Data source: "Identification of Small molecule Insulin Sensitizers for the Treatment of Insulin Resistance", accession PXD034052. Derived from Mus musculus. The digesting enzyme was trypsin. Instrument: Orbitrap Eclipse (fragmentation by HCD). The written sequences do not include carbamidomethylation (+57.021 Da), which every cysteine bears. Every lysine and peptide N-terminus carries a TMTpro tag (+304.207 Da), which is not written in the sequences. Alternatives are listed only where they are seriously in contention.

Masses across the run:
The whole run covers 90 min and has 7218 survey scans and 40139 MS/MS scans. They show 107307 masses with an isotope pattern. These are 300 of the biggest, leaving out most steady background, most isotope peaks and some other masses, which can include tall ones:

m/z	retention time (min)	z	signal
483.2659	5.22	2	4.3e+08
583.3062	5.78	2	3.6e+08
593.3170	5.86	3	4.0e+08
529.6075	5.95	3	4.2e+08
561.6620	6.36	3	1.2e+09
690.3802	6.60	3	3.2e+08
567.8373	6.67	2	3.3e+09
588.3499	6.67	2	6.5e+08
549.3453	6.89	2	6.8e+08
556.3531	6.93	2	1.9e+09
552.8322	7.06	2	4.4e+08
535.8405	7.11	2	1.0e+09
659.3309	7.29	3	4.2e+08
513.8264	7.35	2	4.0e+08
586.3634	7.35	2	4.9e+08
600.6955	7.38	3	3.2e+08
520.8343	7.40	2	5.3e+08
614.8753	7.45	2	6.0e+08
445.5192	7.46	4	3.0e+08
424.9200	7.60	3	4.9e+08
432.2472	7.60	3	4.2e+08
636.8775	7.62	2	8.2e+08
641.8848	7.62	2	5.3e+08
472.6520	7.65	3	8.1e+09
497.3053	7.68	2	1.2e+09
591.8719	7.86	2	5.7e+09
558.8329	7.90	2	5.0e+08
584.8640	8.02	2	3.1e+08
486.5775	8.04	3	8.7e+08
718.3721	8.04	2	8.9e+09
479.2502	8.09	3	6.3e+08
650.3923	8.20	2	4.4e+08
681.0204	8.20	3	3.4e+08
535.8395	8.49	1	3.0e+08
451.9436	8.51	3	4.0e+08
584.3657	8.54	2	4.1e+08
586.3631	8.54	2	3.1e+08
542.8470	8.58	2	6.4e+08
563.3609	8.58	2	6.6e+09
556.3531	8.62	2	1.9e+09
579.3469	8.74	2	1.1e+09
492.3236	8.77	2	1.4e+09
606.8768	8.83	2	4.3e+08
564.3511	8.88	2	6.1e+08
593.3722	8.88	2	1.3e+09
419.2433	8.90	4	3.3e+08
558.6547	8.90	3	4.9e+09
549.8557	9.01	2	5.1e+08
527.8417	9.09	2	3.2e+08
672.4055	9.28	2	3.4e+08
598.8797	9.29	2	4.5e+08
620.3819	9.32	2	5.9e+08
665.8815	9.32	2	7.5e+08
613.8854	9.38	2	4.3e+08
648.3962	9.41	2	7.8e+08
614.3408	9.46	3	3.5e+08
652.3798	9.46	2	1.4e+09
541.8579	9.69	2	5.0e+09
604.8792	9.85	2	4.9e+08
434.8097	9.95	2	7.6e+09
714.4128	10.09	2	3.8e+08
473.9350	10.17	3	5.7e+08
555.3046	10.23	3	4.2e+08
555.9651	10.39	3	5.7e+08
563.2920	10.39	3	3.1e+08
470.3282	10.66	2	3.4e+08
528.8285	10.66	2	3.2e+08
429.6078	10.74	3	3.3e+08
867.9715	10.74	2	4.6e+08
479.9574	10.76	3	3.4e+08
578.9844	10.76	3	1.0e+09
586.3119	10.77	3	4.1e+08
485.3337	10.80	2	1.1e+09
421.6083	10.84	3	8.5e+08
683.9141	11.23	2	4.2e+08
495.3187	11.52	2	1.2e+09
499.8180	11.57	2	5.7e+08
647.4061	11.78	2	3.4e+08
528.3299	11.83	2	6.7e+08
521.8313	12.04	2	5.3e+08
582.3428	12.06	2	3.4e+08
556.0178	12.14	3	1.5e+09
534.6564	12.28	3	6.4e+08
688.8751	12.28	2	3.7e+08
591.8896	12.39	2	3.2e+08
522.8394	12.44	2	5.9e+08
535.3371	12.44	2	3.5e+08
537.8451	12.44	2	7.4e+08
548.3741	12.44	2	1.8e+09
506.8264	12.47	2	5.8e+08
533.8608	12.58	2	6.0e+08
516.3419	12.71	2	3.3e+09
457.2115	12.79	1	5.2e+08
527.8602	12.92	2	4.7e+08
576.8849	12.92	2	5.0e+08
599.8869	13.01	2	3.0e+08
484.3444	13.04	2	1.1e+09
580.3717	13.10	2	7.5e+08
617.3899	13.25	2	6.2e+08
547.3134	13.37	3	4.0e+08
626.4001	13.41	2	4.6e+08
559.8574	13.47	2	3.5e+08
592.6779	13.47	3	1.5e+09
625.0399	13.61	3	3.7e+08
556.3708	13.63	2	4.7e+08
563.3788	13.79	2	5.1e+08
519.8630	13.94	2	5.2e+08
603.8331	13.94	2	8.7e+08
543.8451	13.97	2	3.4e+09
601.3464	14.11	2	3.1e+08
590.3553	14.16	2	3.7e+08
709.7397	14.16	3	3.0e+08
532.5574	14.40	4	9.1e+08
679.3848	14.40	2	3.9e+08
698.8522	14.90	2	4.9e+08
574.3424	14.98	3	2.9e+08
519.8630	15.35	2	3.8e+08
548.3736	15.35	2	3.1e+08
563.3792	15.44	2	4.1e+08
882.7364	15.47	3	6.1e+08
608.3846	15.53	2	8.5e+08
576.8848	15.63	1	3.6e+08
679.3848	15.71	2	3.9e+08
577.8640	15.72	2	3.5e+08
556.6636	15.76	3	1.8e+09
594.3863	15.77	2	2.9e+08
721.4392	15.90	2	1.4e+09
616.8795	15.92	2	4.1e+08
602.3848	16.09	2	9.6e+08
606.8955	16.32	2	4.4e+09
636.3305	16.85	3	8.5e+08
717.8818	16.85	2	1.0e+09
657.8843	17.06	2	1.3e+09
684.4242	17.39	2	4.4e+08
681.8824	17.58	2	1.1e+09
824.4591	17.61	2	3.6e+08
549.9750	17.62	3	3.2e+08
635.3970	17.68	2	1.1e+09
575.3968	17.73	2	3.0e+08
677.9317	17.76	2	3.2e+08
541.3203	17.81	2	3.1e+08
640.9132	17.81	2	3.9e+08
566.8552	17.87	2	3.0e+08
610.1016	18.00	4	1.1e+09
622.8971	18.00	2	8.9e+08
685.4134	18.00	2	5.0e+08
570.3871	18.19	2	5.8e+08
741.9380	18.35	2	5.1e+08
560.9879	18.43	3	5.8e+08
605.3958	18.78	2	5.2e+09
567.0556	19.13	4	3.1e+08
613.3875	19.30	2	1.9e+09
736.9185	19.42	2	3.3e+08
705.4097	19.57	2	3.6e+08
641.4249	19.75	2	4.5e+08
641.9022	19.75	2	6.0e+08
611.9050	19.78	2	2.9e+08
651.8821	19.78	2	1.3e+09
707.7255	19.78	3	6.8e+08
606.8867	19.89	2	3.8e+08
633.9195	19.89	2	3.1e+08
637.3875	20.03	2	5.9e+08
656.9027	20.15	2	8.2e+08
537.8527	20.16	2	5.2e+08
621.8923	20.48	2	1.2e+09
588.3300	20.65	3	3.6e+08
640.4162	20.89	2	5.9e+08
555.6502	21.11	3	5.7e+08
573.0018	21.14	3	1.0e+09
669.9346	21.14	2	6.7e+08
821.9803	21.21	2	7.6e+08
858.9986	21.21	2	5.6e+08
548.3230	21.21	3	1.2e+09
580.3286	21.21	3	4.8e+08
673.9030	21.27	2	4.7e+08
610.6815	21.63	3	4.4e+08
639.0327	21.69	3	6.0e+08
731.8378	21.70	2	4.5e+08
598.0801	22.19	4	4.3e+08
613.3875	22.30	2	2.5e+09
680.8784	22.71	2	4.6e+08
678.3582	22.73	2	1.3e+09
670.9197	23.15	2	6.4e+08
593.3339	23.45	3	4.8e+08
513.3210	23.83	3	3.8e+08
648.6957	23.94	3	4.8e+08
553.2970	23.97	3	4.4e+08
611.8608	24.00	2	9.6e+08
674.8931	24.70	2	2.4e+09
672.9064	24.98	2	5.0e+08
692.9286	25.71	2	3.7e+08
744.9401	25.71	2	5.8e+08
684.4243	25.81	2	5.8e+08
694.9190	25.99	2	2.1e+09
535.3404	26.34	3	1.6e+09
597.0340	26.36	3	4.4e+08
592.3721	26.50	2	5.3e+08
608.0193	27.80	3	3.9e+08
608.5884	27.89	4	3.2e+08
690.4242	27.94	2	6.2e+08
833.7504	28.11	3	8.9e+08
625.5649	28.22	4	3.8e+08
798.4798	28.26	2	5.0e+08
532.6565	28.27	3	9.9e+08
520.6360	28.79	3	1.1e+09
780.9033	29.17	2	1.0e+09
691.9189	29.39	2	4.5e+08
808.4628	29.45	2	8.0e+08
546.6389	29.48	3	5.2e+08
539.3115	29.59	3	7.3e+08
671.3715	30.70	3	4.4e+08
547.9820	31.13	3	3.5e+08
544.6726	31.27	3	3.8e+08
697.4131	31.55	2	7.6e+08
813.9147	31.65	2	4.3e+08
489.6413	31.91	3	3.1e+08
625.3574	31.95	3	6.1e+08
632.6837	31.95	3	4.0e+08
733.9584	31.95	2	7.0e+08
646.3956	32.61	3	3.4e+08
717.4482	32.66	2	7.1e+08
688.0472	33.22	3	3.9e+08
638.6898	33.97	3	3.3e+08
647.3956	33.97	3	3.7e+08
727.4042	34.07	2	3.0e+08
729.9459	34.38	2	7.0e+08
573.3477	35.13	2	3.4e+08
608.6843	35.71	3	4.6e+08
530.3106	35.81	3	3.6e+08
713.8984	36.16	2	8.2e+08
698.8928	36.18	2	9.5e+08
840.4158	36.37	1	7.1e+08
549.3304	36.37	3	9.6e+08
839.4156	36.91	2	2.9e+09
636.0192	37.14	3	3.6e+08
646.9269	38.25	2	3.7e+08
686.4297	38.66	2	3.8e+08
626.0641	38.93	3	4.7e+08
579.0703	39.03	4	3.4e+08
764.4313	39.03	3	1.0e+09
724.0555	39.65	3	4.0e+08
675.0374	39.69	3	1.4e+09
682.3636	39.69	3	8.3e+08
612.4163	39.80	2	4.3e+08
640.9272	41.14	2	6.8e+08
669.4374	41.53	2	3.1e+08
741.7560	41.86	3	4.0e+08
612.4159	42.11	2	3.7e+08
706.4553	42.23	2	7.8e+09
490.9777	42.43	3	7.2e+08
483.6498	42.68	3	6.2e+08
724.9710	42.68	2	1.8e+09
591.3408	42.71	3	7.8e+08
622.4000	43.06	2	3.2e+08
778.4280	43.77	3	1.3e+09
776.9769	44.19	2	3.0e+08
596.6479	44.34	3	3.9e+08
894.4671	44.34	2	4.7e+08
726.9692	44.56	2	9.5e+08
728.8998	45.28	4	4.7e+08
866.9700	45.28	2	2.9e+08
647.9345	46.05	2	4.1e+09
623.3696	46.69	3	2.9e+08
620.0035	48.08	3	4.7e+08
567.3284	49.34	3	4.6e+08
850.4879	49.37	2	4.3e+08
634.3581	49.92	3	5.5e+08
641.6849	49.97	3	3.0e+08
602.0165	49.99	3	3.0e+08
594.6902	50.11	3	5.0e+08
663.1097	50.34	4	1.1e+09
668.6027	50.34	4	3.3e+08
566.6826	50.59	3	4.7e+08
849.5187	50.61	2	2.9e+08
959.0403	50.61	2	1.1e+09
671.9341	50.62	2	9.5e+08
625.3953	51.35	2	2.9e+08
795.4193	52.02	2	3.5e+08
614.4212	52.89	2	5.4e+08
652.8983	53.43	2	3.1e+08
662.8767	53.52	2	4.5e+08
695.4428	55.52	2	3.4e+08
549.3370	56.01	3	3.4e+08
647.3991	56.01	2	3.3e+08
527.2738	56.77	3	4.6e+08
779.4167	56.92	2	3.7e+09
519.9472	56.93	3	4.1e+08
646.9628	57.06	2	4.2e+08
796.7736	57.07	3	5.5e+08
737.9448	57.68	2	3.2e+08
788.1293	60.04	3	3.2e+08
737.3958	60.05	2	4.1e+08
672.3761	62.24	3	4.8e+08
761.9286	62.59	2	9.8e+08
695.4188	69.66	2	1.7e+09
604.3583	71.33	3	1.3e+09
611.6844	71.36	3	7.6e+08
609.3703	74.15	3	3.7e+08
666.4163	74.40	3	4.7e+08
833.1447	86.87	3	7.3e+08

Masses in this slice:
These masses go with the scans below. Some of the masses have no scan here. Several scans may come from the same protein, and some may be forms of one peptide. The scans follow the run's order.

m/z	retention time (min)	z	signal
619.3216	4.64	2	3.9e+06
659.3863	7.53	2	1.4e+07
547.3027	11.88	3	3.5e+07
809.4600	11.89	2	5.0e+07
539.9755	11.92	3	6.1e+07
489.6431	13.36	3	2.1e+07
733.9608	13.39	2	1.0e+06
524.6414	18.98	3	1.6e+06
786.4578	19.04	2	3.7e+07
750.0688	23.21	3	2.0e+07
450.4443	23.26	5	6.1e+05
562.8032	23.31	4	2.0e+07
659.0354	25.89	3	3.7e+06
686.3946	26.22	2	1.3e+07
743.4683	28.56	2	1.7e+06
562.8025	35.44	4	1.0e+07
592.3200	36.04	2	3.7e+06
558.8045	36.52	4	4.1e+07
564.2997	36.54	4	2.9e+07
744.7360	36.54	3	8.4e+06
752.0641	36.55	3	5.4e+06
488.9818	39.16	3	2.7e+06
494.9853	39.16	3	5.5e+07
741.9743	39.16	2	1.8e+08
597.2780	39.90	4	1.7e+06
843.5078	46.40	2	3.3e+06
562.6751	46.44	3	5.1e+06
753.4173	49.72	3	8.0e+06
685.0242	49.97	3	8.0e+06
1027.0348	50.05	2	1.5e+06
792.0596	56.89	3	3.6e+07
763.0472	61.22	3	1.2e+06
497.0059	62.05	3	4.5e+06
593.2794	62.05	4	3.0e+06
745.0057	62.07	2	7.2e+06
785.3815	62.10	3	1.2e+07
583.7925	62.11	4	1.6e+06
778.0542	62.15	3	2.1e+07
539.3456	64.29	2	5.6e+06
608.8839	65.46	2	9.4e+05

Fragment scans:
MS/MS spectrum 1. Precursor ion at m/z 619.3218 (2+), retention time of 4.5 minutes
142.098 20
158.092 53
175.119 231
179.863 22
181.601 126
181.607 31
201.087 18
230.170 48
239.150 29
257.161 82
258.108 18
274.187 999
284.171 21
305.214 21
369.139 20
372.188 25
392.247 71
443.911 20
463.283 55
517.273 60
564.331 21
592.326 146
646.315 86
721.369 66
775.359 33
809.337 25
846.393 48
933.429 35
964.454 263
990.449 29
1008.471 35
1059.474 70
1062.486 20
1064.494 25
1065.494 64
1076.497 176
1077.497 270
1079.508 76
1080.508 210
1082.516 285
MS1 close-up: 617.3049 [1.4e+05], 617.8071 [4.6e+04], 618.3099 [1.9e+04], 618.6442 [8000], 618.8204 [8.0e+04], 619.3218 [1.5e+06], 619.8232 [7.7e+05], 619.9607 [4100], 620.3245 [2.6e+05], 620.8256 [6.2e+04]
What each peak is: 158.092 (y1-NH3); 175.119 (y1); 201.087 (internal AE); 257.161 (y2-NH3); 258.108 (internal EQ); 274.187 (y2); 305.214 (whole tag); 372.188 (y3-NH3); 392.247 (b1); 463.283 (b2); 517.273 (y4); 564.331 (a3); 592.326 (b3); 646.315 (y5); 721.369 (b4); 775.359 (y6); 846.393 (y7); 964.454 (b6)
ID: SAEEQDVR
ID confidence: 99%
Protein: Phosphoacetylglucosamine mutase (Pgm3, Q9CYR6)

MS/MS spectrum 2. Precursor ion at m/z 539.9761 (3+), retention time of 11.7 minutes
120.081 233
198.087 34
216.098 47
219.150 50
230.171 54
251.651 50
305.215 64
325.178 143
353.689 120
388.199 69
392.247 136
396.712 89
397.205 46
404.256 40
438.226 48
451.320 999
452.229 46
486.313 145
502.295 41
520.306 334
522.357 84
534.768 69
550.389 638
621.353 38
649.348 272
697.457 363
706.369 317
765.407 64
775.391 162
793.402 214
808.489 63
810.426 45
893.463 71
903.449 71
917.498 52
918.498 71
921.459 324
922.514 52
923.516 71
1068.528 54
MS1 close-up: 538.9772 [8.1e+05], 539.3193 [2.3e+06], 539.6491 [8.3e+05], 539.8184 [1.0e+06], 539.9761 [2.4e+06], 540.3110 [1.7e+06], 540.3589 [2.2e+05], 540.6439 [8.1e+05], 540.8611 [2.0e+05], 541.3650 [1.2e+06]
What each peak is: 120.081 (imm(F)); 198.087 (internal SQ-H2O); 216.098 (internal SQ); 305.215 (whole tag); 392.247 (b1); 451.320 (y1); 502.295 (b2-H2O); 520.306 (b2); 550.389 (y2); 621.353 (a3); 649.348 (b3); 697.457 (y3); 706.369 (b4); 765.407 (a5); 775.391 (b5-H2O); 793.402 (b5); 808.489 (y4-NH3); 893.463 (a6); 903.449 (b6-H2O); 921.459 (b6); 1068.528 (b7)
ID: SQEGSQFVK
ID confidence: 99%
Protein: Eukaryotic peptide chain release factor subunit 1 (Etf1, Q8BWY3)

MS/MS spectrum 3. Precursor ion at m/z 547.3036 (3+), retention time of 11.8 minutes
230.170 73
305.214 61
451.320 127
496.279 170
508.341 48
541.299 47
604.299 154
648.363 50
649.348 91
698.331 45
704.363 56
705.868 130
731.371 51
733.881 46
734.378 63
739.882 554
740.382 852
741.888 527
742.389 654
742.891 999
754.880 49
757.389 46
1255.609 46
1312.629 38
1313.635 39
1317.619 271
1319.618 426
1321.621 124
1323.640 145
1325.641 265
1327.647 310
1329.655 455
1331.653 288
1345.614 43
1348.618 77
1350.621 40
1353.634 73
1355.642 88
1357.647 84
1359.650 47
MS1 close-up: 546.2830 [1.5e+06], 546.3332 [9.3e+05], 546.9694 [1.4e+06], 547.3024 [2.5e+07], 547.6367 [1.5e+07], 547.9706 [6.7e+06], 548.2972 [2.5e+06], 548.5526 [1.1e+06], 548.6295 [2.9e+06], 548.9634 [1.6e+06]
What each peak is: -
ID: unassigned

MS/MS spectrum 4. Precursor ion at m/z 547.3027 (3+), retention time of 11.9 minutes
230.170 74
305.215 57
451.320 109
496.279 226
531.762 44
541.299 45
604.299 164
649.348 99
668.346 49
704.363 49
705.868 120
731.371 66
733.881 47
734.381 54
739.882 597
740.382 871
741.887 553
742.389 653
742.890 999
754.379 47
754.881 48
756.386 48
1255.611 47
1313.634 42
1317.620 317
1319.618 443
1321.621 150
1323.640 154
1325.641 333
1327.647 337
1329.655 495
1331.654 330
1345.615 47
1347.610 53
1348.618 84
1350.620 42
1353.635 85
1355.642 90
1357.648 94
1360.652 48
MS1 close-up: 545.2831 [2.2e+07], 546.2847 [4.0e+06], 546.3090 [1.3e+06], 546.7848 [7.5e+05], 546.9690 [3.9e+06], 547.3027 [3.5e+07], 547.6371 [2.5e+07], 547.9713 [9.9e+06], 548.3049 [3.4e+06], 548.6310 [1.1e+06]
What each peak is: -
ID: none found

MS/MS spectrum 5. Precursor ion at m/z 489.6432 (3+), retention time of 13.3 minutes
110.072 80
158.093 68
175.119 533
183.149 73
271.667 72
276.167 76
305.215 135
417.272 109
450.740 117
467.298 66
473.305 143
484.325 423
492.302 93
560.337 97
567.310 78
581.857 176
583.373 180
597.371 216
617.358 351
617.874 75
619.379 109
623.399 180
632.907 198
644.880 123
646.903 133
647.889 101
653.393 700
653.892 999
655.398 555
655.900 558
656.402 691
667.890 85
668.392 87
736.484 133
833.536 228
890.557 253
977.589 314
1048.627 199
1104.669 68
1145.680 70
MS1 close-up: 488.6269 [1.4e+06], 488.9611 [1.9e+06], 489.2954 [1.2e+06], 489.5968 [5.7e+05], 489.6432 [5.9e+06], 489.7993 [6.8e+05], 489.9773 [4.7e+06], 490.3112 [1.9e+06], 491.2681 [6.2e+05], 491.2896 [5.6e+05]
What each peak is: 158.093 (y1-NH3); 175.119 (y1); 305.215 (whole tag); 417.272 (y7-NH3²⁺); 467.298 (y4-NH3); 473.305 (b2); 484.325 (y4); 492.302 (b7²⁺); 560.337 (b3); 597.371 (b9²⁺); 617.358 (b4); 623.399 (y5-NH3); 646.903 (b10²⁺); 736.484 (y6-NH3); 833.536 (y7-NH3); 890.557 (y8-NH3); 977.589 (y9-NH3); 1048.627 (y10-NH3)
ID: PASGPIRPIVR
ID confidence: 99%
Protein: 60S ribosomal protein L13 (Rpl13, Q5RKP3)

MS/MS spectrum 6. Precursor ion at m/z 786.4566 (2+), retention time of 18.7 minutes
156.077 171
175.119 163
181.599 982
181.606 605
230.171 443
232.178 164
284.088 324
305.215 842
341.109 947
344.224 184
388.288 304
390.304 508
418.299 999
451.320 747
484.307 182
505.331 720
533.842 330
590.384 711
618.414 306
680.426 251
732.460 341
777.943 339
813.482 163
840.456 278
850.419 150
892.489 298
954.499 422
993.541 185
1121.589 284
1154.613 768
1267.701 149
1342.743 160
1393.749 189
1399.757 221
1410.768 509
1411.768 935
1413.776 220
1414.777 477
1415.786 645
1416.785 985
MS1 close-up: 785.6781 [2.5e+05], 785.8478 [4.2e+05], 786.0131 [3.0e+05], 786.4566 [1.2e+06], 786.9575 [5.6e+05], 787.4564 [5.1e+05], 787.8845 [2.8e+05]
What each peak is: 305.215 (whole tag); 390.304 (a1); 418.299 (b1); 451.320 (y1); 505.331 (b2); 618.414 (b3); 680.426 (y3); 732.460 (b4); 777.943 (precursor-NH3²⁺); 840.456 (y4); 892.489 (b5); 954.499 (y5); 993.541 (b6); 1121.589 (b7); 1154.613 (y7)
ID: ISLNCTQK
ID confidence: 99%
Protein: NIF3-like protein 1 (Nif3l1, Q9EQ80)

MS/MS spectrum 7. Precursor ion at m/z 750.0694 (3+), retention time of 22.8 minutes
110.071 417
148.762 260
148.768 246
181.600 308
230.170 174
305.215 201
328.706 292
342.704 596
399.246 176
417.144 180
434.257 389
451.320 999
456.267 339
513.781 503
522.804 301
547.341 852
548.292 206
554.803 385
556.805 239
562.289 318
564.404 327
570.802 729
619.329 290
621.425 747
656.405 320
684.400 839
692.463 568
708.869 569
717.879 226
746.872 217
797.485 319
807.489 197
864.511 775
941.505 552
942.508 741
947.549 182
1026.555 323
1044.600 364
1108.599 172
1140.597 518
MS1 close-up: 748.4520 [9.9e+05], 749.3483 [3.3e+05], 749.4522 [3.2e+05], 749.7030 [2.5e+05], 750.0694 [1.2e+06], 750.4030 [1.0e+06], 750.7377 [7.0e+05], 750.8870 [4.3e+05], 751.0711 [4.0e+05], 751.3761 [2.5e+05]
What each peak is: 110.071 (imm(H)); 305.215 (whole tag); 342.704 (b3²⁺); 399.246 (b4²⁺); 417.144 (internal PM[Oxidation]GD); 434.257 (b1); 451.320 (y1); 456.267 (b5²⁺); 513.781 (b6²⁺); 522.804 (y8-CH4SO²⁺); 547.341 (b2); 554.803 (y8²⁺); 562.289 (b7-NH3²⁺); 564.404 (y2); 570.802 (b7²⁺); 619.329 (b8²⁺); 621.425 (y3); 656.405 (a3); 684.400 (b3); 692.463 (y4); 797.485 (b4); 807.489 (y5); 864.511 (y6); 947.549 (y7-CH4SO); 1026.555 (b6); 1044.600 (y8-CH4SO); 1108.599 (y8); 1140.597 (b7)
ID: ELHLNDNPM[Oxidation]GDAGLK
ID confidence: 99%
Protein: Ribonuclease inhibitor (Rnh1, Q91VI7)

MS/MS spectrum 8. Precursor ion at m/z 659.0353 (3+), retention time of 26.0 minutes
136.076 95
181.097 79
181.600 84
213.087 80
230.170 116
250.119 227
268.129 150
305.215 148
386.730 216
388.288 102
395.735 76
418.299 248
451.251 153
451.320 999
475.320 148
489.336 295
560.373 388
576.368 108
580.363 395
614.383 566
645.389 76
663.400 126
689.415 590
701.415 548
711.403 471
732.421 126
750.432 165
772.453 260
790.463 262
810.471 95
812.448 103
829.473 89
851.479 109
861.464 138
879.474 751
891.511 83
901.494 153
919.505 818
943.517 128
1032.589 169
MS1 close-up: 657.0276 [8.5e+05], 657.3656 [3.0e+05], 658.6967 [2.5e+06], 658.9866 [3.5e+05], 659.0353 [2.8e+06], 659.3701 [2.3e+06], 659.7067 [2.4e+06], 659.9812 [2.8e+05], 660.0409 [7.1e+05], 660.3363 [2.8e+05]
What each peak is: 136.076 (imm(Y)); 305.215 (whole tag); 418.299 (b1); 451.320 (y1); 489.336 (b2); 560.373 (b3); 614.383 (y2); 689.415 (b4); 701.415 (y3); 772.453 (b5-H2O); 790.463 (b5); 812.448 (y4-NH3); 829.473 (y4); 891.511 (a6); 901.494 (b6-H2O); 919.505 (b6); 943.517 (y5); 1032.589 (b7)
ID: IAAETELNQSYK
ID confidence: 90%
Protein: Importin-8 (Ipo8, Q7TMY7)

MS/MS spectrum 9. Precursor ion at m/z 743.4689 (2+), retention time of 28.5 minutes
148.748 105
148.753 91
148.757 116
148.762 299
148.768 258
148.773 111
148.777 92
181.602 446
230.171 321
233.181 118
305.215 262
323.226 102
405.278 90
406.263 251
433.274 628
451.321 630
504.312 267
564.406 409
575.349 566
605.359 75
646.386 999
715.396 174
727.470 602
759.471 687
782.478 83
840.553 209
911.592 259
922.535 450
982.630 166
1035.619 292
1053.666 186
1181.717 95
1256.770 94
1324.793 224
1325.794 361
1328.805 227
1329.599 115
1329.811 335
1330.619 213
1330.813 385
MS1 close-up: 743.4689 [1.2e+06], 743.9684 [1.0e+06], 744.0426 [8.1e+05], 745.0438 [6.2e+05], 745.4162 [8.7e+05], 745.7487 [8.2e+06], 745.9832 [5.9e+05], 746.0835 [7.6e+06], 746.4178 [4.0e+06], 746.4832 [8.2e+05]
What each peak is: 305.215 (whole tag); 405.278 (a1); 433.274 (b1); 451.321 (y1); 504.312 (b2); 564.406 (y2); 575.349 (b3); 646.386 (b4); 727.470 (y3); 759.471 (b5); 840.553 (y4); 911.592 (y5); 922.535 (b6); 982.630 (y6); 1035.619 (b7); 1053.666 (y7)
ID: QAAAIYLK
ID confidence: 99%
Protein: Importin-8 (Ipo8, Q7TMY7)

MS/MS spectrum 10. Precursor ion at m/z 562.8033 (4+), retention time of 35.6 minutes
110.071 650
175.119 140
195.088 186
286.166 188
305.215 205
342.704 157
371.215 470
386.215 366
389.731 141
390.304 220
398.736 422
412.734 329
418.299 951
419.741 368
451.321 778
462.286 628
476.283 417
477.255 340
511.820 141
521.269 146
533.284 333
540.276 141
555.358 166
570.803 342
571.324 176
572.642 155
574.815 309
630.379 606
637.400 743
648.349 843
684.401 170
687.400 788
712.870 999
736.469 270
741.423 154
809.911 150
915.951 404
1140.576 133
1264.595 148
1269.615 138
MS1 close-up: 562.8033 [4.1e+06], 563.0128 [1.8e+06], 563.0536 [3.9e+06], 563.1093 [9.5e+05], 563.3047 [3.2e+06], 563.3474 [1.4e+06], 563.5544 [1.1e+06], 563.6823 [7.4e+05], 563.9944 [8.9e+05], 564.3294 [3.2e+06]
The same neutral mass as scan 7, in a different charge state, but 13 min later. The peaks in common include scan 7's b3, b3²⁺, b7²⁺ and y1.
What each peak is: 110.071 (imm(H)); 305.215 (whole tag); 342.704 (b3²⁺); 451.321 (y1); 570.803 (b7²⁺); 684.401 (b3)
ID: ELHLNDNPM[Oxidation]GDAGLK
ID confidence: 60%
Protein: Ribonuclease inhibitor (Rnh1, Q91VI7), if the peptide is right

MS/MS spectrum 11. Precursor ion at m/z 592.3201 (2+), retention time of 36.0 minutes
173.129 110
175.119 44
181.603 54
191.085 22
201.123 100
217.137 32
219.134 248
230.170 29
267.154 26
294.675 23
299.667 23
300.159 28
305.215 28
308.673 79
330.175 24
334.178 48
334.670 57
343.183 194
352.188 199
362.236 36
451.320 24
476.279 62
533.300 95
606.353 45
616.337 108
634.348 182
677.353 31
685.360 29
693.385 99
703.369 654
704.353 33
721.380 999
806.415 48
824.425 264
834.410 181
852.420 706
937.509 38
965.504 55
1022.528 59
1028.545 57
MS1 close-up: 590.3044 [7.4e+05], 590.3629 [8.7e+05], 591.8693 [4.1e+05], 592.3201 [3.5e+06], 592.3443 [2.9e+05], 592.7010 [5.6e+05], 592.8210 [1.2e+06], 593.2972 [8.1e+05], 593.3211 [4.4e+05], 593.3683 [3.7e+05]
What each peak is: 201.123 (y2-H2O); 219.134 (y2); 305.215 (whole tag); 362.236 (b1); 476.279 (b2); 533.300 (b3); 606.353 (a4); 616.337 (b4-H2O); 634.348 (b4); 693.385 (a5); 703.369 (b5-H2O); 704.353 (b5-NH3); 721.380 (b5); 824.425 (a6); 834.410 (b6-H2O); 852.420 (b6); 937.509 (a7); 965.504 (b7)
ID: GNGTSMISL
ID confidence: 99%
Protein: Eukaryotic peptide chain release factor subunit 1 (Etf1, Q8BWY3)

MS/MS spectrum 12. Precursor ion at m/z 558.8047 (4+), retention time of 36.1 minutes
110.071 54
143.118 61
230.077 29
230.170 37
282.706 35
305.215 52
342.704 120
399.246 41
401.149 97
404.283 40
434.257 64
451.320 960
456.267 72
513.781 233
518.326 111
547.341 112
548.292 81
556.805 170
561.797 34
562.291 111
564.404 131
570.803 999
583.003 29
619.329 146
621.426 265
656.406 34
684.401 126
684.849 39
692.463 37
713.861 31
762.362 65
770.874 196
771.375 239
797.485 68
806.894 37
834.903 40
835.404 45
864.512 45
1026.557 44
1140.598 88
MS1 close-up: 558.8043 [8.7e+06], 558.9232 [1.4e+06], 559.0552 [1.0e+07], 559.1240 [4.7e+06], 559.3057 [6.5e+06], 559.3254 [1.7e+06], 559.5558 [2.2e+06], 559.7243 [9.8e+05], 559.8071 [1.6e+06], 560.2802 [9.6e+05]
Relative to scan 7, this peptide measures about 16.00 Da lighter. The peaks in common include scan 7's b7, b7²⁺, b8²⁺, y1, y2, y3, y4 and y6.
What each peak is: 110.071 (imm(H)); 230.077 (internal ND); 282.706 (y2²⁺); 305.215 (whole tag); 342.704 (b3²⁺); 399.246 (b4²⁺); 401.149 (internal PMGD); 434.257 (b1); 451.320 (y1); 456.267 (b5²⁺); 513.781 (b6²⁺); 547.341 (b2); 561.797 (b7-H2O²⁺); 562.291 (b7-NH3²⁺); 564.404 (y2); 570.803 (b7²⁺); 619.329 (b8²⁺); 621.426 (y3); 656.406 (a3); 684.401 (b3); 684.849 (b9²⁺); 692.463 (y4); 762.362 (b11-NH3²⁺); 770.874 (b11²⁺); 771.375 (b11²⁺ isotope); 797.485 (b4); 834.903 (b13²⁺); 835.404 (b13²⁺ isotope); 864.512 (y6); 1026.557 (b6); 1140.598 (b7)
ID: ELHLNDNPMGDAGLK
ID confidence: 99%
Protein: Ribonuclease inhibitor (Rnh1, Q91VI7)

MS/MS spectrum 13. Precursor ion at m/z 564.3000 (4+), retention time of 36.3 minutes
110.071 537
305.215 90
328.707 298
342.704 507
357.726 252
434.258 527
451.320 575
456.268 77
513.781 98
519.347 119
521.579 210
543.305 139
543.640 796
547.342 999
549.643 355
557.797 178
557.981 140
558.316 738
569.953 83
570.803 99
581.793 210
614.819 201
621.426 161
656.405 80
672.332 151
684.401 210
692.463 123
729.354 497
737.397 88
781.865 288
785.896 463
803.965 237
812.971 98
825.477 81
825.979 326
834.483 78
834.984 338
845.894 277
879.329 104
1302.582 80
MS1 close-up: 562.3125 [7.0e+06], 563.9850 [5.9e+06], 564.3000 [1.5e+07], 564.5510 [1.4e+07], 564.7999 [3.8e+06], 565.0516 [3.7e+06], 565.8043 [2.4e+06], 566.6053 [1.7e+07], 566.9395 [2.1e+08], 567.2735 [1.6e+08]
Against scan 12, this peptide measures about 21.98 Da heavier. Shared peaks include that scan's b3, b3²⁺, b5²⁺, b6²⁺, b7²⁺, y1, y3 and y4. Shifted by that mass, divided by the ion's charge: that scan's b11²⁺ to 781.865, b13²⁺ to 845.894.
What each peak is: 110.071 (imm(H)); 305.215 (whole tag); 342.704 (b3²⁺); 434.258 (b1); 451.320 (y1); 456.268 (b5²⁺); 513.781 (b6²⁺); 519.347 (a2); 547.342 (b2); 557.797 (y8²⁺); 569.953 (y13³⁺); 570.803 (b7²⁺); 614.819 (y9²⁺); 621.426 (y3); 656.405 (a3); 672.332 (y10²⁺); 684.401 (b3); 692.463 (y4); 729.354 (y11²⁺); 781.865 (b11²⁺); 785.896 (y12²⁺); 845.894 (b13²⁺)
ID: ELHLNDNPMGDAGLK and a sodium ion in place of a proton (+21.982 Da), position not fixed by the fragments
ID confidence: 90%
Protein: Ribonuclease inhibitor (Rnh1, Q91VI7)

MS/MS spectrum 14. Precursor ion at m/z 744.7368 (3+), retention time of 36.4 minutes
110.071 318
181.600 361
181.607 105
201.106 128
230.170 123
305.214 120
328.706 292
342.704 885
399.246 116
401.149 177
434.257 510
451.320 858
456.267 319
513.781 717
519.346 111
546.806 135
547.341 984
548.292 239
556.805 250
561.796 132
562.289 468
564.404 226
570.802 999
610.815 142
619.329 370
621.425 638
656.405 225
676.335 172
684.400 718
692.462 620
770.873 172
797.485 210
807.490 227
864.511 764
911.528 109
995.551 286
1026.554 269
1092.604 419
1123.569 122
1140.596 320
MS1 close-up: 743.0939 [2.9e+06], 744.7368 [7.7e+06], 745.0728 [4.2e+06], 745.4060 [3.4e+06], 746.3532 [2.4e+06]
The same neutral mass as scan 12, in a different charge state and at about the same time. Recurring here: that scan's b7²⁺, b8²⁺, b11²⁺, y1, y2, y3, y4 and y6.
What each peak is: 110.071 (imm(H)); 305.214 (whole tag); 342.704 (b3²⁺); 399.246 (b4²⁺); 401.149 (internal PMGD); 434.257 (b1); 451.320 (y1); 456.267 (b5²⁺); 513.781 (b6²⁺); 519.346 (a2); 546.806 (y8²⁺); 547.341 (b2); 561.796 (b7-H2O²⁺); 562.289 (b7-NH3²⁺); 564.404 (y2); 570.802 (b7²⁺); 610.815 (b8-NH3²⁺); 619.329 (b8²⁺); 621.425 (y3); 656.405 (a3); 676.335 (b9-NH3²⁺); 684.400 (b3); 692.462 (y4); 770.873 (b11²⁺); 797.485 (b4); 807.490 (y5); 864.511 (y6); 911.528 (b5); 995.551 (y7); 1026.554 (b6); 1092.604 (y8); 1123.569 (b7-NH3); 1140.596 (b7)
ID: ELHLNDNPMGDAGLK
ID confidence: 99%
Protein: Ribonuclease inhibitor (Rnh1, Q91VI7)

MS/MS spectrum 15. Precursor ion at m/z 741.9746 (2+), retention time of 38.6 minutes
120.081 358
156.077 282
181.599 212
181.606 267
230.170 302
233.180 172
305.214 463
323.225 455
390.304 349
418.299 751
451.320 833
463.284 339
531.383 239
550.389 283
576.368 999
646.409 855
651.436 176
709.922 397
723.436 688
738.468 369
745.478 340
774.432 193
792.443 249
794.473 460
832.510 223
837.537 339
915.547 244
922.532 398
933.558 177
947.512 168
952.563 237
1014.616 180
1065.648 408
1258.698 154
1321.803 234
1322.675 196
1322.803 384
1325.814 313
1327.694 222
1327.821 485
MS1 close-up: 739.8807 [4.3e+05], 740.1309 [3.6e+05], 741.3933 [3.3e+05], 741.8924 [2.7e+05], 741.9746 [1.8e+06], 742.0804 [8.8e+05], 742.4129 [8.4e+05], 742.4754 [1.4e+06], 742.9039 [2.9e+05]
What each peak is: 305.214 (whole tag); 390.304 (a1); 418.299 (b1); 451.320 (y1); 531.383 (b2); 550.389 (y2); 646.409 (b3); 651.436 (y3); 738.468 (y4); 745.478 (b4); 832.510 (b5); 837.537 (y5); 915.547 (b6-H2O); 933.558 (b6); 952.563 (y6); 1014.616 (b7-H2O); 1065.648 (y7)
ID: IIDVSTVK
ID confidence: 99%
Protein: Oligoribonuclease, mitochondrial (Rexo2, Q9D8S4)

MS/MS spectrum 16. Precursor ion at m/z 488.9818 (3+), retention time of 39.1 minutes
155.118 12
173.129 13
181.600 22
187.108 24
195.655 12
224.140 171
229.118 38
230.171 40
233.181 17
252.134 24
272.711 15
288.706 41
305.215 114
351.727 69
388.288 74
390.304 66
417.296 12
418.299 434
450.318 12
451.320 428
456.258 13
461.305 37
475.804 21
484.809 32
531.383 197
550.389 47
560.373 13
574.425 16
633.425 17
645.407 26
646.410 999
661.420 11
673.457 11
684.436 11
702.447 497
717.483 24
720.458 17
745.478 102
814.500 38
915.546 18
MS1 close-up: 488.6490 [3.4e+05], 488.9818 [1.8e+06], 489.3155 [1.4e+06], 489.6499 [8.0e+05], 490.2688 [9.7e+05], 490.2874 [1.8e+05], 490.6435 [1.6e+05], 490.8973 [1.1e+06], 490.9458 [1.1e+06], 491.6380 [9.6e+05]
Compared with scan 15, this peptide measures about 18.01 Da lighter. Recurring here: scan 15's b1, b2, b3, b4, y1 and y2. Shifted by that mass: scan 15's b6 to 915.546, y3 to 633.425, y4 to 720.458.
What each peak is: 187.108 (internal VS); 229.118 (internal ID); 305.215 (whole tag); 351.727 (y4-H2O²⁺); 390.304 (a1); 418.299 (b1); 451.320 (y1); 531.383 (b2); 550.389 (y2); 633.425 (y3); 646.410 (b3); 702.447 (y4-H2O); 717.483 (a4); 720.458 (y4); 745.478 (b4); 814.500 (b5-H2O); 915.546 (b6)
ID: IIDVST[Dehydrated]VK
ID confidence: 65%
Other contenders: IIDVS[Dehydrated]TVK (confidence 25%)
The doubt is over which residue is modified.
Protein: Oligoribonuclease, mitochondrial (Rexo2, Q9D8S4)

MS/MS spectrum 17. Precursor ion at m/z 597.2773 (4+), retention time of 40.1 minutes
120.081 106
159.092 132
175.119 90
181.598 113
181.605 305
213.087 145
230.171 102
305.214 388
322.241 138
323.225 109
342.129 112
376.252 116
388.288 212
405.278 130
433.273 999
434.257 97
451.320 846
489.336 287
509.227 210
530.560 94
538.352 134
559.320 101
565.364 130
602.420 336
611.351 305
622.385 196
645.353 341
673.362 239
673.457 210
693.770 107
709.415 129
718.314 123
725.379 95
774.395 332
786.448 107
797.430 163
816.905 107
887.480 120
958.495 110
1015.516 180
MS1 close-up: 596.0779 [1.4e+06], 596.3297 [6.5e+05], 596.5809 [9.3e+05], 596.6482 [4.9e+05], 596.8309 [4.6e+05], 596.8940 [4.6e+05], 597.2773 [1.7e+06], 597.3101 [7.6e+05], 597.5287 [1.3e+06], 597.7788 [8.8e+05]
What each peak is: 159.092 (imm(W)); 213.087 (internal PD); 305.214 (whole tag); 342.129 (internal PDE); 405.278 (a1); 433.273 (b1); 451.320 (y1); 611.351 (y2); 645.353 (b3); 693.770 (y8²⁺); 774.395 (b4); 797.430 (y3); 887.480 (b5)
ID: QPDELLDSM[Oxidation]SDWCK + a calcium ion in place of two protons (+37.947 Da) (site open)
ID confidence: 90%
Protein: Oligoribonuclease, mitochondrial (Rexo2, Q9D8S4)

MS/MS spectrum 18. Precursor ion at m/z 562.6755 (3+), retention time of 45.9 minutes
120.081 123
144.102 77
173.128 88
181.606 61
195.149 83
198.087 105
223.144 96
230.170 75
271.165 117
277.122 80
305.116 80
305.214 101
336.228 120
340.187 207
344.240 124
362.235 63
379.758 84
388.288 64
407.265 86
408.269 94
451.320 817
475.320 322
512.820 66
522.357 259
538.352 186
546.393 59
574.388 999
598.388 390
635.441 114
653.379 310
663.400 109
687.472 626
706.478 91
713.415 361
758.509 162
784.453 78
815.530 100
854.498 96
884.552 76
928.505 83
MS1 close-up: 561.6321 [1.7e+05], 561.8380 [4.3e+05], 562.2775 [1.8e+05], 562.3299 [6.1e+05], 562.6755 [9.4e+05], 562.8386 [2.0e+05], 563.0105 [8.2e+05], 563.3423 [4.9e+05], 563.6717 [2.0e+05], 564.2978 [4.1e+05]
What each peak is: 120.081 (imm(F)); 305.214 (whole tag); 362.235 (b1); 451.320 (y1); 475.320 (b2); 546.393 (a3); 574.388 (b3); 598.388 (y2); 687.472 (b4); 713.415 (y3); 758.509 (b5); 784.453 (y4); 815.530 (b6); 884.552 (b7-H2O); 928.505 (y6)
ID: GLVLAGSADFK
ID confidence: 99%
Protein: Eukaryotic peptide chain release factor subunit 1 (Etf1, Q8BWY3)

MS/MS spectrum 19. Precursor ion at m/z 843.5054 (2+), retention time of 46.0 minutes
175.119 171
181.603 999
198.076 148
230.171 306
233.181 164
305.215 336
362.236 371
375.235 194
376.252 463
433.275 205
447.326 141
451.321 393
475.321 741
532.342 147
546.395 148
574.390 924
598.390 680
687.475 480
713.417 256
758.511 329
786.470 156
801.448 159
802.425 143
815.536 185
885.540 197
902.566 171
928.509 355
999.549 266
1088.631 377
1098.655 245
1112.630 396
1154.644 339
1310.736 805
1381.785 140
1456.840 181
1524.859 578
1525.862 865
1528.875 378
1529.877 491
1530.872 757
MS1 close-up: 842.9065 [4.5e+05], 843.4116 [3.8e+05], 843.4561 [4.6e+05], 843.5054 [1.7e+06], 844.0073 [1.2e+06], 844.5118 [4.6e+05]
Same neutral mass as scan 18, at another charge and at about the same time. The peaks in common include scan 18's b3, b4, b5, b6, y1, y2, y3 and y6.
What each peak is: 305.215 (whole tag); 362.236 (b1); 447.326 (a2); 451.321 (y1); 475.321 (b2); 546.395 (a3); 574.390 (b3); 598.390 (y2); 687.475 (b4); 713.417 (y3); 758.511 (b5); 815.536 (b6); 902.566 (b7); 928.509 (y6); 999.549 (y7); 1088.631 (b9); 1112.630 (y8)
ID: GLVLAGSADFK
ID confidence: 99%
Protein: Eukaryotic peptide chain release factor subunit 1 (Etf1, Q8BWY3)

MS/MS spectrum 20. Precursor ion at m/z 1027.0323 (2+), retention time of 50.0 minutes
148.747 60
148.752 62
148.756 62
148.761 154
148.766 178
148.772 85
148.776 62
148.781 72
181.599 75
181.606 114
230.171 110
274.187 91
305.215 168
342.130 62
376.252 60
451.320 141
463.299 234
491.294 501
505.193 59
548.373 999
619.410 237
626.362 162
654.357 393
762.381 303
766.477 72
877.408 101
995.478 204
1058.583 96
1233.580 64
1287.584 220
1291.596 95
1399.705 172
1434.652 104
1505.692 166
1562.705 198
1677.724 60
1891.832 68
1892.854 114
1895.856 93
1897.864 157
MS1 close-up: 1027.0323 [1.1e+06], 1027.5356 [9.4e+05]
What each peak is: 305.215 (whole tag); 342.130 (internal PED); 451.320 (y1); 463.299 (a1); 491.294 (b1); 505.193 (internal YPED); 548.373 (y2); 619.410 (y3); 626.362 (a2); 654.357 (b2); 766.477 (y4); 995.478 (b5); 1058.583 (y6); 1287.584 (b7); 1399.705 (y9); 1434.652 (b8); 1505.692 (b9)
ID: WYPEDYEFAPK
ID confidence: 99%
Protein: Oligoribonuclease, mitochondrial (Rexo2, Q9D8S4)

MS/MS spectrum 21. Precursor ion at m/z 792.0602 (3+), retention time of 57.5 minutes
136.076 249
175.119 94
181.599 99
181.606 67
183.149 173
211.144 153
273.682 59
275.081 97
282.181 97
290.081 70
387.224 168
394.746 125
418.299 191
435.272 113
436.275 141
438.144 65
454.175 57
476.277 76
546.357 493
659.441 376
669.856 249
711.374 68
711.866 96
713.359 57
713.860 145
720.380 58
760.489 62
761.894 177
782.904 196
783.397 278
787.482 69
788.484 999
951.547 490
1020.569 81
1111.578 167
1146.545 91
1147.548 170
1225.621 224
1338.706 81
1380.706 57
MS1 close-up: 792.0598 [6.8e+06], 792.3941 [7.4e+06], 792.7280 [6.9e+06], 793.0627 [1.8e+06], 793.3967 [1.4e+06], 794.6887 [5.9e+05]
What each peak is: 136.076 (imm(Y)); 183.149 (internal PL-CO); 211.144 (internal PL); 275.081 (internal CN); 282.181 (internal PLA); 290.081 (internal CE); 387.224 (y4); 418.299 (b1); 438.144 (internal YCN); 546.357 (b2); 659.441 (b3); 760.489 (a4); 788.484 (b4); 951.547 (b5); 1111.578 (b6); 1225.621 (b7); 1338.706 (b8)
ID: LQLEYCNLTATSCEPLAS
ID confidence: 99%
Protein: Ribonuclease inhibitor (Rnh1, Q91VI7)

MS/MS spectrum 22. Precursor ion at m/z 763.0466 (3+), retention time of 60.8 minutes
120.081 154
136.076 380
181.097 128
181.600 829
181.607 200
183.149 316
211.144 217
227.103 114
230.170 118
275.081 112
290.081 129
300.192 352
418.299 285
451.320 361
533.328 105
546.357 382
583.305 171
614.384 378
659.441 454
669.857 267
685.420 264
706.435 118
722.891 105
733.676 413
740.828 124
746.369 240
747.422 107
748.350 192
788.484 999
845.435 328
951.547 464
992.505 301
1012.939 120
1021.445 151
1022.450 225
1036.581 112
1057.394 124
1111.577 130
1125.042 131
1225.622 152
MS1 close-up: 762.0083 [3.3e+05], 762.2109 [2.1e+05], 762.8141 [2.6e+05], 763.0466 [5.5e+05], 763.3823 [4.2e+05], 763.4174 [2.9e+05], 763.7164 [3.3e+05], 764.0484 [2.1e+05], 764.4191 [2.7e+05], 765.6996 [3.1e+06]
Against scan 21, the neutral mass is about 87.04 Da lighter. Shared peaks include that scan's b1, b2, b3, b4, b5, b6 and b7. Shifted by that mass: that scan's y4 to 300.192 (y3 here).
What each peak is: 136.076 (imm(Y)); 300.192 (y3); 418.299 (b1); 546.357 (b2); 659.441 (b3); 788.484 (b4); 951.547 (b5); 1111.577 (b6); 1225.622 (b7)
ID: LQLEYCNLTATSCEPLA
ID confidence: 99%
Protein: Ribonuclease inhibitor (Rnh1, Q91VI7)

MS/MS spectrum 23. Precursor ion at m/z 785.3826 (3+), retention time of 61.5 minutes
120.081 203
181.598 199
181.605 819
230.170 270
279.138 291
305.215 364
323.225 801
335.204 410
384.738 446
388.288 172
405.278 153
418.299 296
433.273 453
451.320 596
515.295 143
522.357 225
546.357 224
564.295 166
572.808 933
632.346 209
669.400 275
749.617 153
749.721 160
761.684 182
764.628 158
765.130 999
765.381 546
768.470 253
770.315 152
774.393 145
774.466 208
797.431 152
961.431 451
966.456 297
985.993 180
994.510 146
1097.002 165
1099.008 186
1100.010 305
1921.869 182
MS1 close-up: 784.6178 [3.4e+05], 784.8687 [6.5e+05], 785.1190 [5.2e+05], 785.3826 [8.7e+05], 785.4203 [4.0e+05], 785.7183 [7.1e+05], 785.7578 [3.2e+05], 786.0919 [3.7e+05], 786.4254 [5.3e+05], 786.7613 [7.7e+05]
What each peak is: 305.215 (whole tag); 405.278 (a1); 433.273 (b1); 451.320 (y1); 774.393 (b4); 797.431 (y3); 961.431 (y13²⁺); 1921.869 (y13)
ID: QPDELLDSMSDWCK + a sodium ion in place of a proton (+21.982 Da) (site open)
ID confidence: 25%
Protein: Oligoribonuclease, mitochondrial (Rexo2, Q9D8S4), if the peptide is right

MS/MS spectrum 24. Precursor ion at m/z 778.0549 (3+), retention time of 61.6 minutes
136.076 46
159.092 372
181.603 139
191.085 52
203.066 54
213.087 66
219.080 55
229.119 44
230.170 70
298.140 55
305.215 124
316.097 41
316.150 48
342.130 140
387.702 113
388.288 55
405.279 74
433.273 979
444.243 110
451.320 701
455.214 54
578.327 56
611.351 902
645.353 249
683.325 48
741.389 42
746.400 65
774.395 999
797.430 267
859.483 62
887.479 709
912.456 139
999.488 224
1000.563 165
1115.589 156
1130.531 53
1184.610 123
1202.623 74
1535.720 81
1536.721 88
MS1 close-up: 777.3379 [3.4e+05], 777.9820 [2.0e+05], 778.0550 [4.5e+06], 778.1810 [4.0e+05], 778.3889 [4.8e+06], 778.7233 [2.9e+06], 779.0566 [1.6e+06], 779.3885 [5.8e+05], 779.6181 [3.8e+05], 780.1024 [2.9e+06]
Compared with scan 17, the neutral mass is about 53.94 Da lighter. Recurring here: that scan's b1, b3, b4, b5, y1, y2 and y3.
What each peak is: 159.092 (imm(W)); 191.085 (internal SM-CO); 203.066 (internal DS); 213.087 (internal PD); 219.080 (internal SM); 229.119 (internal LD); 298.140 (internal LDS-H2O); 305.215 (whole tag); 316.150 (internal LDS); 342.130 (internal PDE); 405.279 (a1); 433.273 (b1); 451.320 (y1); 455.214 (internal PDEL); 611.351 (y2); 645.353 (b3); 683.325 (internal PDELLD); 746.400 (a4); 774.395 (b4); 797.430 (y3); 859.483 (a5); 887.479 (b5); 912.456 (y4); 999.488 (y5); 1000.563 (b6); 1115.589 (b7); 1130.531 (y6); 1184.610 (b8-H2O); 1202.623 (b8); 1535.720 (b11); 1536.721 (b11 isotope)
ID: QPDELLDSMSDWCK
ID confidence: 99%
Protein: Oligoribonuclease, mitochondrial (Rexo2, Q9D8S4)

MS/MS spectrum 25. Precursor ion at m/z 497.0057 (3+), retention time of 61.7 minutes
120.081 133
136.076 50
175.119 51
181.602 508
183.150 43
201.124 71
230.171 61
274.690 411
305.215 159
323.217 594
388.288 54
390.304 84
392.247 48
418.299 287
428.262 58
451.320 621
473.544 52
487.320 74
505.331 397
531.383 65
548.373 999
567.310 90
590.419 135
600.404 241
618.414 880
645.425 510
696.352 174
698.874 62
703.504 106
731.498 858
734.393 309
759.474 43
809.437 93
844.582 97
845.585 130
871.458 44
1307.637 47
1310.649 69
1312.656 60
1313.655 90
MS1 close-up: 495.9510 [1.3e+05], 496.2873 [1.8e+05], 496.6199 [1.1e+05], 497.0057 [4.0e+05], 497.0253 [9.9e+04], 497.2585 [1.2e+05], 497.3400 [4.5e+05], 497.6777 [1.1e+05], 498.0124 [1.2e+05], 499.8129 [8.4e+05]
What each peak is: 201.124 (internal SL); 274.690 (y2²⁺); 305.215 (whole tag); 323.217 (y3²⁺); 390.304 (a1); 418.299 (b1); 451.320 (y1); 487.320 (b2-H2O); 505.331 (b2); 548.373 (y2); 590.419 (a3); 600.404 (b3-H2O); 618.414 (b3); 645.425 (y3); 703.504 (a4); 731.498 (b4); 844.582 (b5)
ID: ISLIIPPK
ID confidence: 99%
Protein: Eukaryotic peptide chain release factor subunit 1 (Etf1, Q8BWY3)

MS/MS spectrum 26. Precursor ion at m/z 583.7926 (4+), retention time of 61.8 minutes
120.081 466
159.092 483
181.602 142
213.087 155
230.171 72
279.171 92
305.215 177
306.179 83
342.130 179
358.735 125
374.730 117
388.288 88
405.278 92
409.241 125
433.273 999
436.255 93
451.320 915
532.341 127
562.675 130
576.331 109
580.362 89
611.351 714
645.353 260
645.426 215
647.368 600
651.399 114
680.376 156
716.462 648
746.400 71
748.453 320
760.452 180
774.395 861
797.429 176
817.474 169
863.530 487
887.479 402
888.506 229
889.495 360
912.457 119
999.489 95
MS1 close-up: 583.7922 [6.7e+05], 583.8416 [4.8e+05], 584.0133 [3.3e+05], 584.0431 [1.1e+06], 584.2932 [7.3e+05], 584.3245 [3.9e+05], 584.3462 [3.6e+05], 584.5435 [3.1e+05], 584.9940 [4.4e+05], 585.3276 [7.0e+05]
The same neutral mass as scan 24, at another charge and at about the same time. Shared peaks include scan 24's b3, b4, b5, y1, y2, y3, y4 and y5.
What each peak is: 159.092 (imm(W)); 213.087 (internal PD); 305.215 (whole tag); 306.179 (y2²⁺); 342.130 (internal PDE); 405.278 (a1); 433.273 (b1); 451.320 (y1); 611.351 (y2); 645.353 (b3); 746.400 (a4); 774.395 (b4); 797.429 (y3); 887.479 (b5); 912.457 (y4); 999.489 (y5)
ID: QPDELLDSMSDWCK
ID confidence: 99%
Protein: Oligoribonuclease, mitochondrial (Rexo2, Q9D8S4)

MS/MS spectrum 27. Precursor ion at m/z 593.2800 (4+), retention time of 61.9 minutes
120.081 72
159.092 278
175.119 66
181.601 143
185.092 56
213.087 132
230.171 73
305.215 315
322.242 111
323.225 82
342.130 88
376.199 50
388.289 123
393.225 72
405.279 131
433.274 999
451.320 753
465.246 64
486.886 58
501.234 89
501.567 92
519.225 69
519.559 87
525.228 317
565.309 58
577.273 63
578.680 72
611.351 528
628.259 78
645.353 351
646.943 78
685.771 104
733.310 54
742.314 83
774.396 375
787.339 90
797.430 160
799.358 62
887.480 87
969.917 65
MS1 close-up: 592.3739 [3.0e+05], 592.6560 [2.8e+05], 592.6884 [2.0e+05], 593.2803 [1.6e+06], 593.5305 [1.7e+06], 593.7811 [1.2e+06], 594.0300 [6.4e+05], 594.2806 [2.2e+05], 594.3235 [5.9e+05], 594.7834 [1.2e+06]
What each peak is: -
ID: unknown

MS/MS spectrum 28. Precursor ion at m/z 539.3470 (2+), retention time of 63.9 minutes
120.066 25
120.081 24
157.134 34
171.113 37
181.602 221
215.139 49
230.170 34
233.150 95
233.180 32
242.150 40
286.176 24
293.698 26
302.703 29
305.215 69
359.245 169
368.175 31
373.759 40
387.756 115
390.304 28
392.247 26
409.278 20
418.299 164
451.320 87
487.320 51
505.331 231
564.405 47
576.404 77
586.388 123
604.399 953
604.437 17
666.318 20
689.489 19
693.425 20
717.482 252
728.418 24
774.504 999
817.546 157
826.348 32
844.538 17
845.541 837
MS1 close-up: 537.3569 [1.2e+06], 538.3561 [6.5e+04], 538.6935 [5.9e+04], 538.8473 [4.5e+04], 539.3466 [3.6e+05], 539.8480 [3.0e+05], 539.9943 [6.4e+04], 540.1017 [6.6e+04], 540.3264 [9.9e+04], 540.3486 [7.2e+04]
What each peak is: 120.066 (y1); 171.113 (internal LG); 215.139 (y2-H2O); 233.150 (y2); 242.150 (internal LGA); 286.176 (y3-H2O); 305.215 (whole tag); 390.304 (a1); 418.299 (b1); 487.320 (b2-H2O); 505.331 (b2); 576.404 (a3); 586.388 (b3-H2O); 604.399 (b3); 689.489 (a4); 717.482 (b4); 774.504 (b5); 817.546 (a6); 845.541 (b6)
ID: LSVLGAIT
ID confidence: 99%
Protein: Eukaryotic peptide chain release factor subunit 1 (Etf1, Q8BWY3)

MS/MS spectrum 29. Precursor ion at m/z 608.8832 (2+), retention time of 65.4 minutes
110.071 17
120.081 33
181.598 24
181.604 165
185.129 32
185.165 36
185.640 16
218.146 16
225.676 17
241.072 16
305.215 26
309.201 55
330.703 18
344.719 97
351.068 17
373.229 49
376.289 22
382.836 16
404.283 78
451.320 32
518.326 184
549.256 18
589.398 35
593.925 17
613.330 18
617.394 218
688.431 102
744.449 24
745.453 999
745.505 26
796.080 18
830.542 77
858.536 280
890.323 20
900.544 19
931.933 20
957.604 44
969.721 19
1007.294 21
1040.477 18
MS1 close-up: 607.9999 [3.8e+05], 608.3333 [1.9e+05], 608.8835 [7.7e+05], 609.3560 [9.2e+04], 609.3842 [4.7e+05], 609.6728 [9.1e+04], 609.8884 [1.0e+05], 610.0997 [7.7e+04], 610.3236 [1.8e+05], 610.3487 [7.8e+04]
What each peak is: 185.129 (internal LA); 305.215 (whole tag); 376.289 (a1); 404.283 (b1); 518.326 (b2); 589.398 (a3); 617.394 (b3); 688.431 (b4); 745.453 (b5); 830.542 (a6); 858.536 (b6); 957.604 (b7)
ID: VNVAGLVLAG
ID confidence: 99%
Protein: Eukaryotic peptide chain release factor subunit 1 (Etf1, Q8BWY3)

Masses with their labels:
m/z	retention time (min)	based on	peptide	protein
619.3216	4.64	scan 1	SAEEQDVR	Pgm3
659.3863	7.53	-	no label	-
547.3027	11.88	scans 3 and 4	no label	-
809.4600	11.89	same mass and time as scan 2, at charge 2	SQEGSQFVK	Etf1
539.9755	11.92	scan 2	SQEGSQFVK	Etf1
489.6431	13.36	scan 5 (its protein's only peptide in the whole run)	PASGPIRPIVR	Rpl13 (rests on one peptide)
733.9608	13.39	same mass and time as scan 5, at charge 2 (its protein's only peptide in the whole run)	PASGPIRPIVR	Rpl13 (rests on one peptide)
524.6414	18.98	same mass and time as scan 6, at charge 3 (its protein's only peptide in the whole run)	ISLNCTQK	Nif3l1 (rests on one peptide)
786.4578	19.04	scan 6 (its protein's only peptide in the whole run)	ISLNCTQK	Nif3l1 (rests on one peptide)
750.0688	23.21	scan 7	ELHLNDNPM[Oxidation]GDAGLK	Rnh1
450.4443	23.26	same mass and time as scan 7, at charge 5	ELHLNDNPM[Oxidation]GDAGLK	Rnh1
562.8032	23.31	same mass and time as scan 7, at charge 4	ELHLNDNPM[Oxidation]GDAGLK	Rnh1
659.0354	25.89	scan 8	IAAETELNQSYK	Ipo8
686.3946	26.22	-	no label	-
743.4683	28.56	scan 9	QAAAIYLK	Ipo8
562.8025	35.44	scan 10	ELHLNDNPM[Oxidation]GDAGLK (uncertain)	Rnh1, if the peptide is right
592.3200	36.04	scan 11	GNGTSMISL	Etf1
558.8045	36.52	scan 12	ELHLNDNPMGDAGLK	Rnh1
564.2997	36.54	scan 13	ELHLNDNPMGDAGLK plus a sodium ion in place of a proton (+21.982 Da), site not determined	Rnh1
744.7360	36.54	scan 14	ELHLNDNPMGDAGLK	Rnh1
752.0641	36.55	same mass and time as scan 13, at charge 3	ELHLNDNPMGDAGLK with a sodium ion in place of a proton (+21.982 Da) (unlocalised)	Rnh1
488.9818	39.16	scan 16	IIDVST[Dehydrated]VK (site uncertain)	Rexo2
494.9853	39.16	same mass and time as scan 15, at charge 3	IIDVSTVK	Rexo2
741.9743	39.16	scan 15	IIDVSTVK	Rexo2
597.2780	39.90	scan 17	QPDELLDSM[Oxidation]SDWCK and a calcium ion in place of two protons (+37.947 Da), position not fixed by the fragments	Rexo2
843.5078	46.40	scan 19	GLVLAGSADFK	Etf1
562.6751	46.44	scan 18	GLVLAGSADFK	Etf1
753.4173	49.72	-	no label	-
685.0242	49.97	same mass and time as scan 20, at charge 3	WYPEDYEFAPK	Rexo2
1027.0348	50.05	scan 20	WYPEDYEFAPK	Rexo2
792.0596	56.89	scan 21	LQLEYCNLTATSCEPLAS	Rnh1
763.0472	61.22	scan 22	LQLEYCNLTATSCEPLA	Rnh1
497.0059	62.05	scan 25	ISLIIPPK	Etf1
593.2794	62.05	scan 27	no label	-
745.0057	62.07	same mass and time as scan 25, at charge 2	ISLIIPPK	Etf1
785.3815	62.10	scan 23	QPDELLDSMSDWCK, carrying a sodium ion in place of a proton (+21.982 Da) at an undetermined site (only a guess)	Rexo2, if the peptide is right
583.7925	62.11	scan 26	QPDELLDSMSDWCK	Rexo2
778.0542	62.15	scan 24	QPDELLDSMSDWCK	Rexo2
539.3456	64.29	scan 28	LSVLGAIT	Etf1
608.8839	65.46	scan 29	VNVAGLVLAG	Etf1

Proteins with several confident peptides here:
- Scans 2, 11, 18, 19, 25, 28 and 29: 6 peptides of Eukaryotic peptide chain release factor subunit 1 (Etf1, Q8BWY3). These scans cover residues 29-42, 69-76, 219-233 and 396-404 of its 437 residues.
- Scans 7, 12, 13, 14, 21 and 22: 3 peptides of Ribonuclease inhibitor (Rnh1, Q91VI7). These scans cover residues 112-126 and 142-159 of its 456 residues. Scan 10 may belong here too.
- Scans 8 and 9: 2 peptides of Importin-8 (Ipo8, Q7TMY7). These scans cover residues 20-31 and 54-61 of its 1010 residues.
- Scans 15, 16, 17, 20, 24 and 26: 3 peptides of Oligoribonuclease, mitochondrial (Rexo2, Q9D8S4). These scans cover residues 85-98, 166-173 and 179-189 of its 237 residues. Scan 23 may belong here too.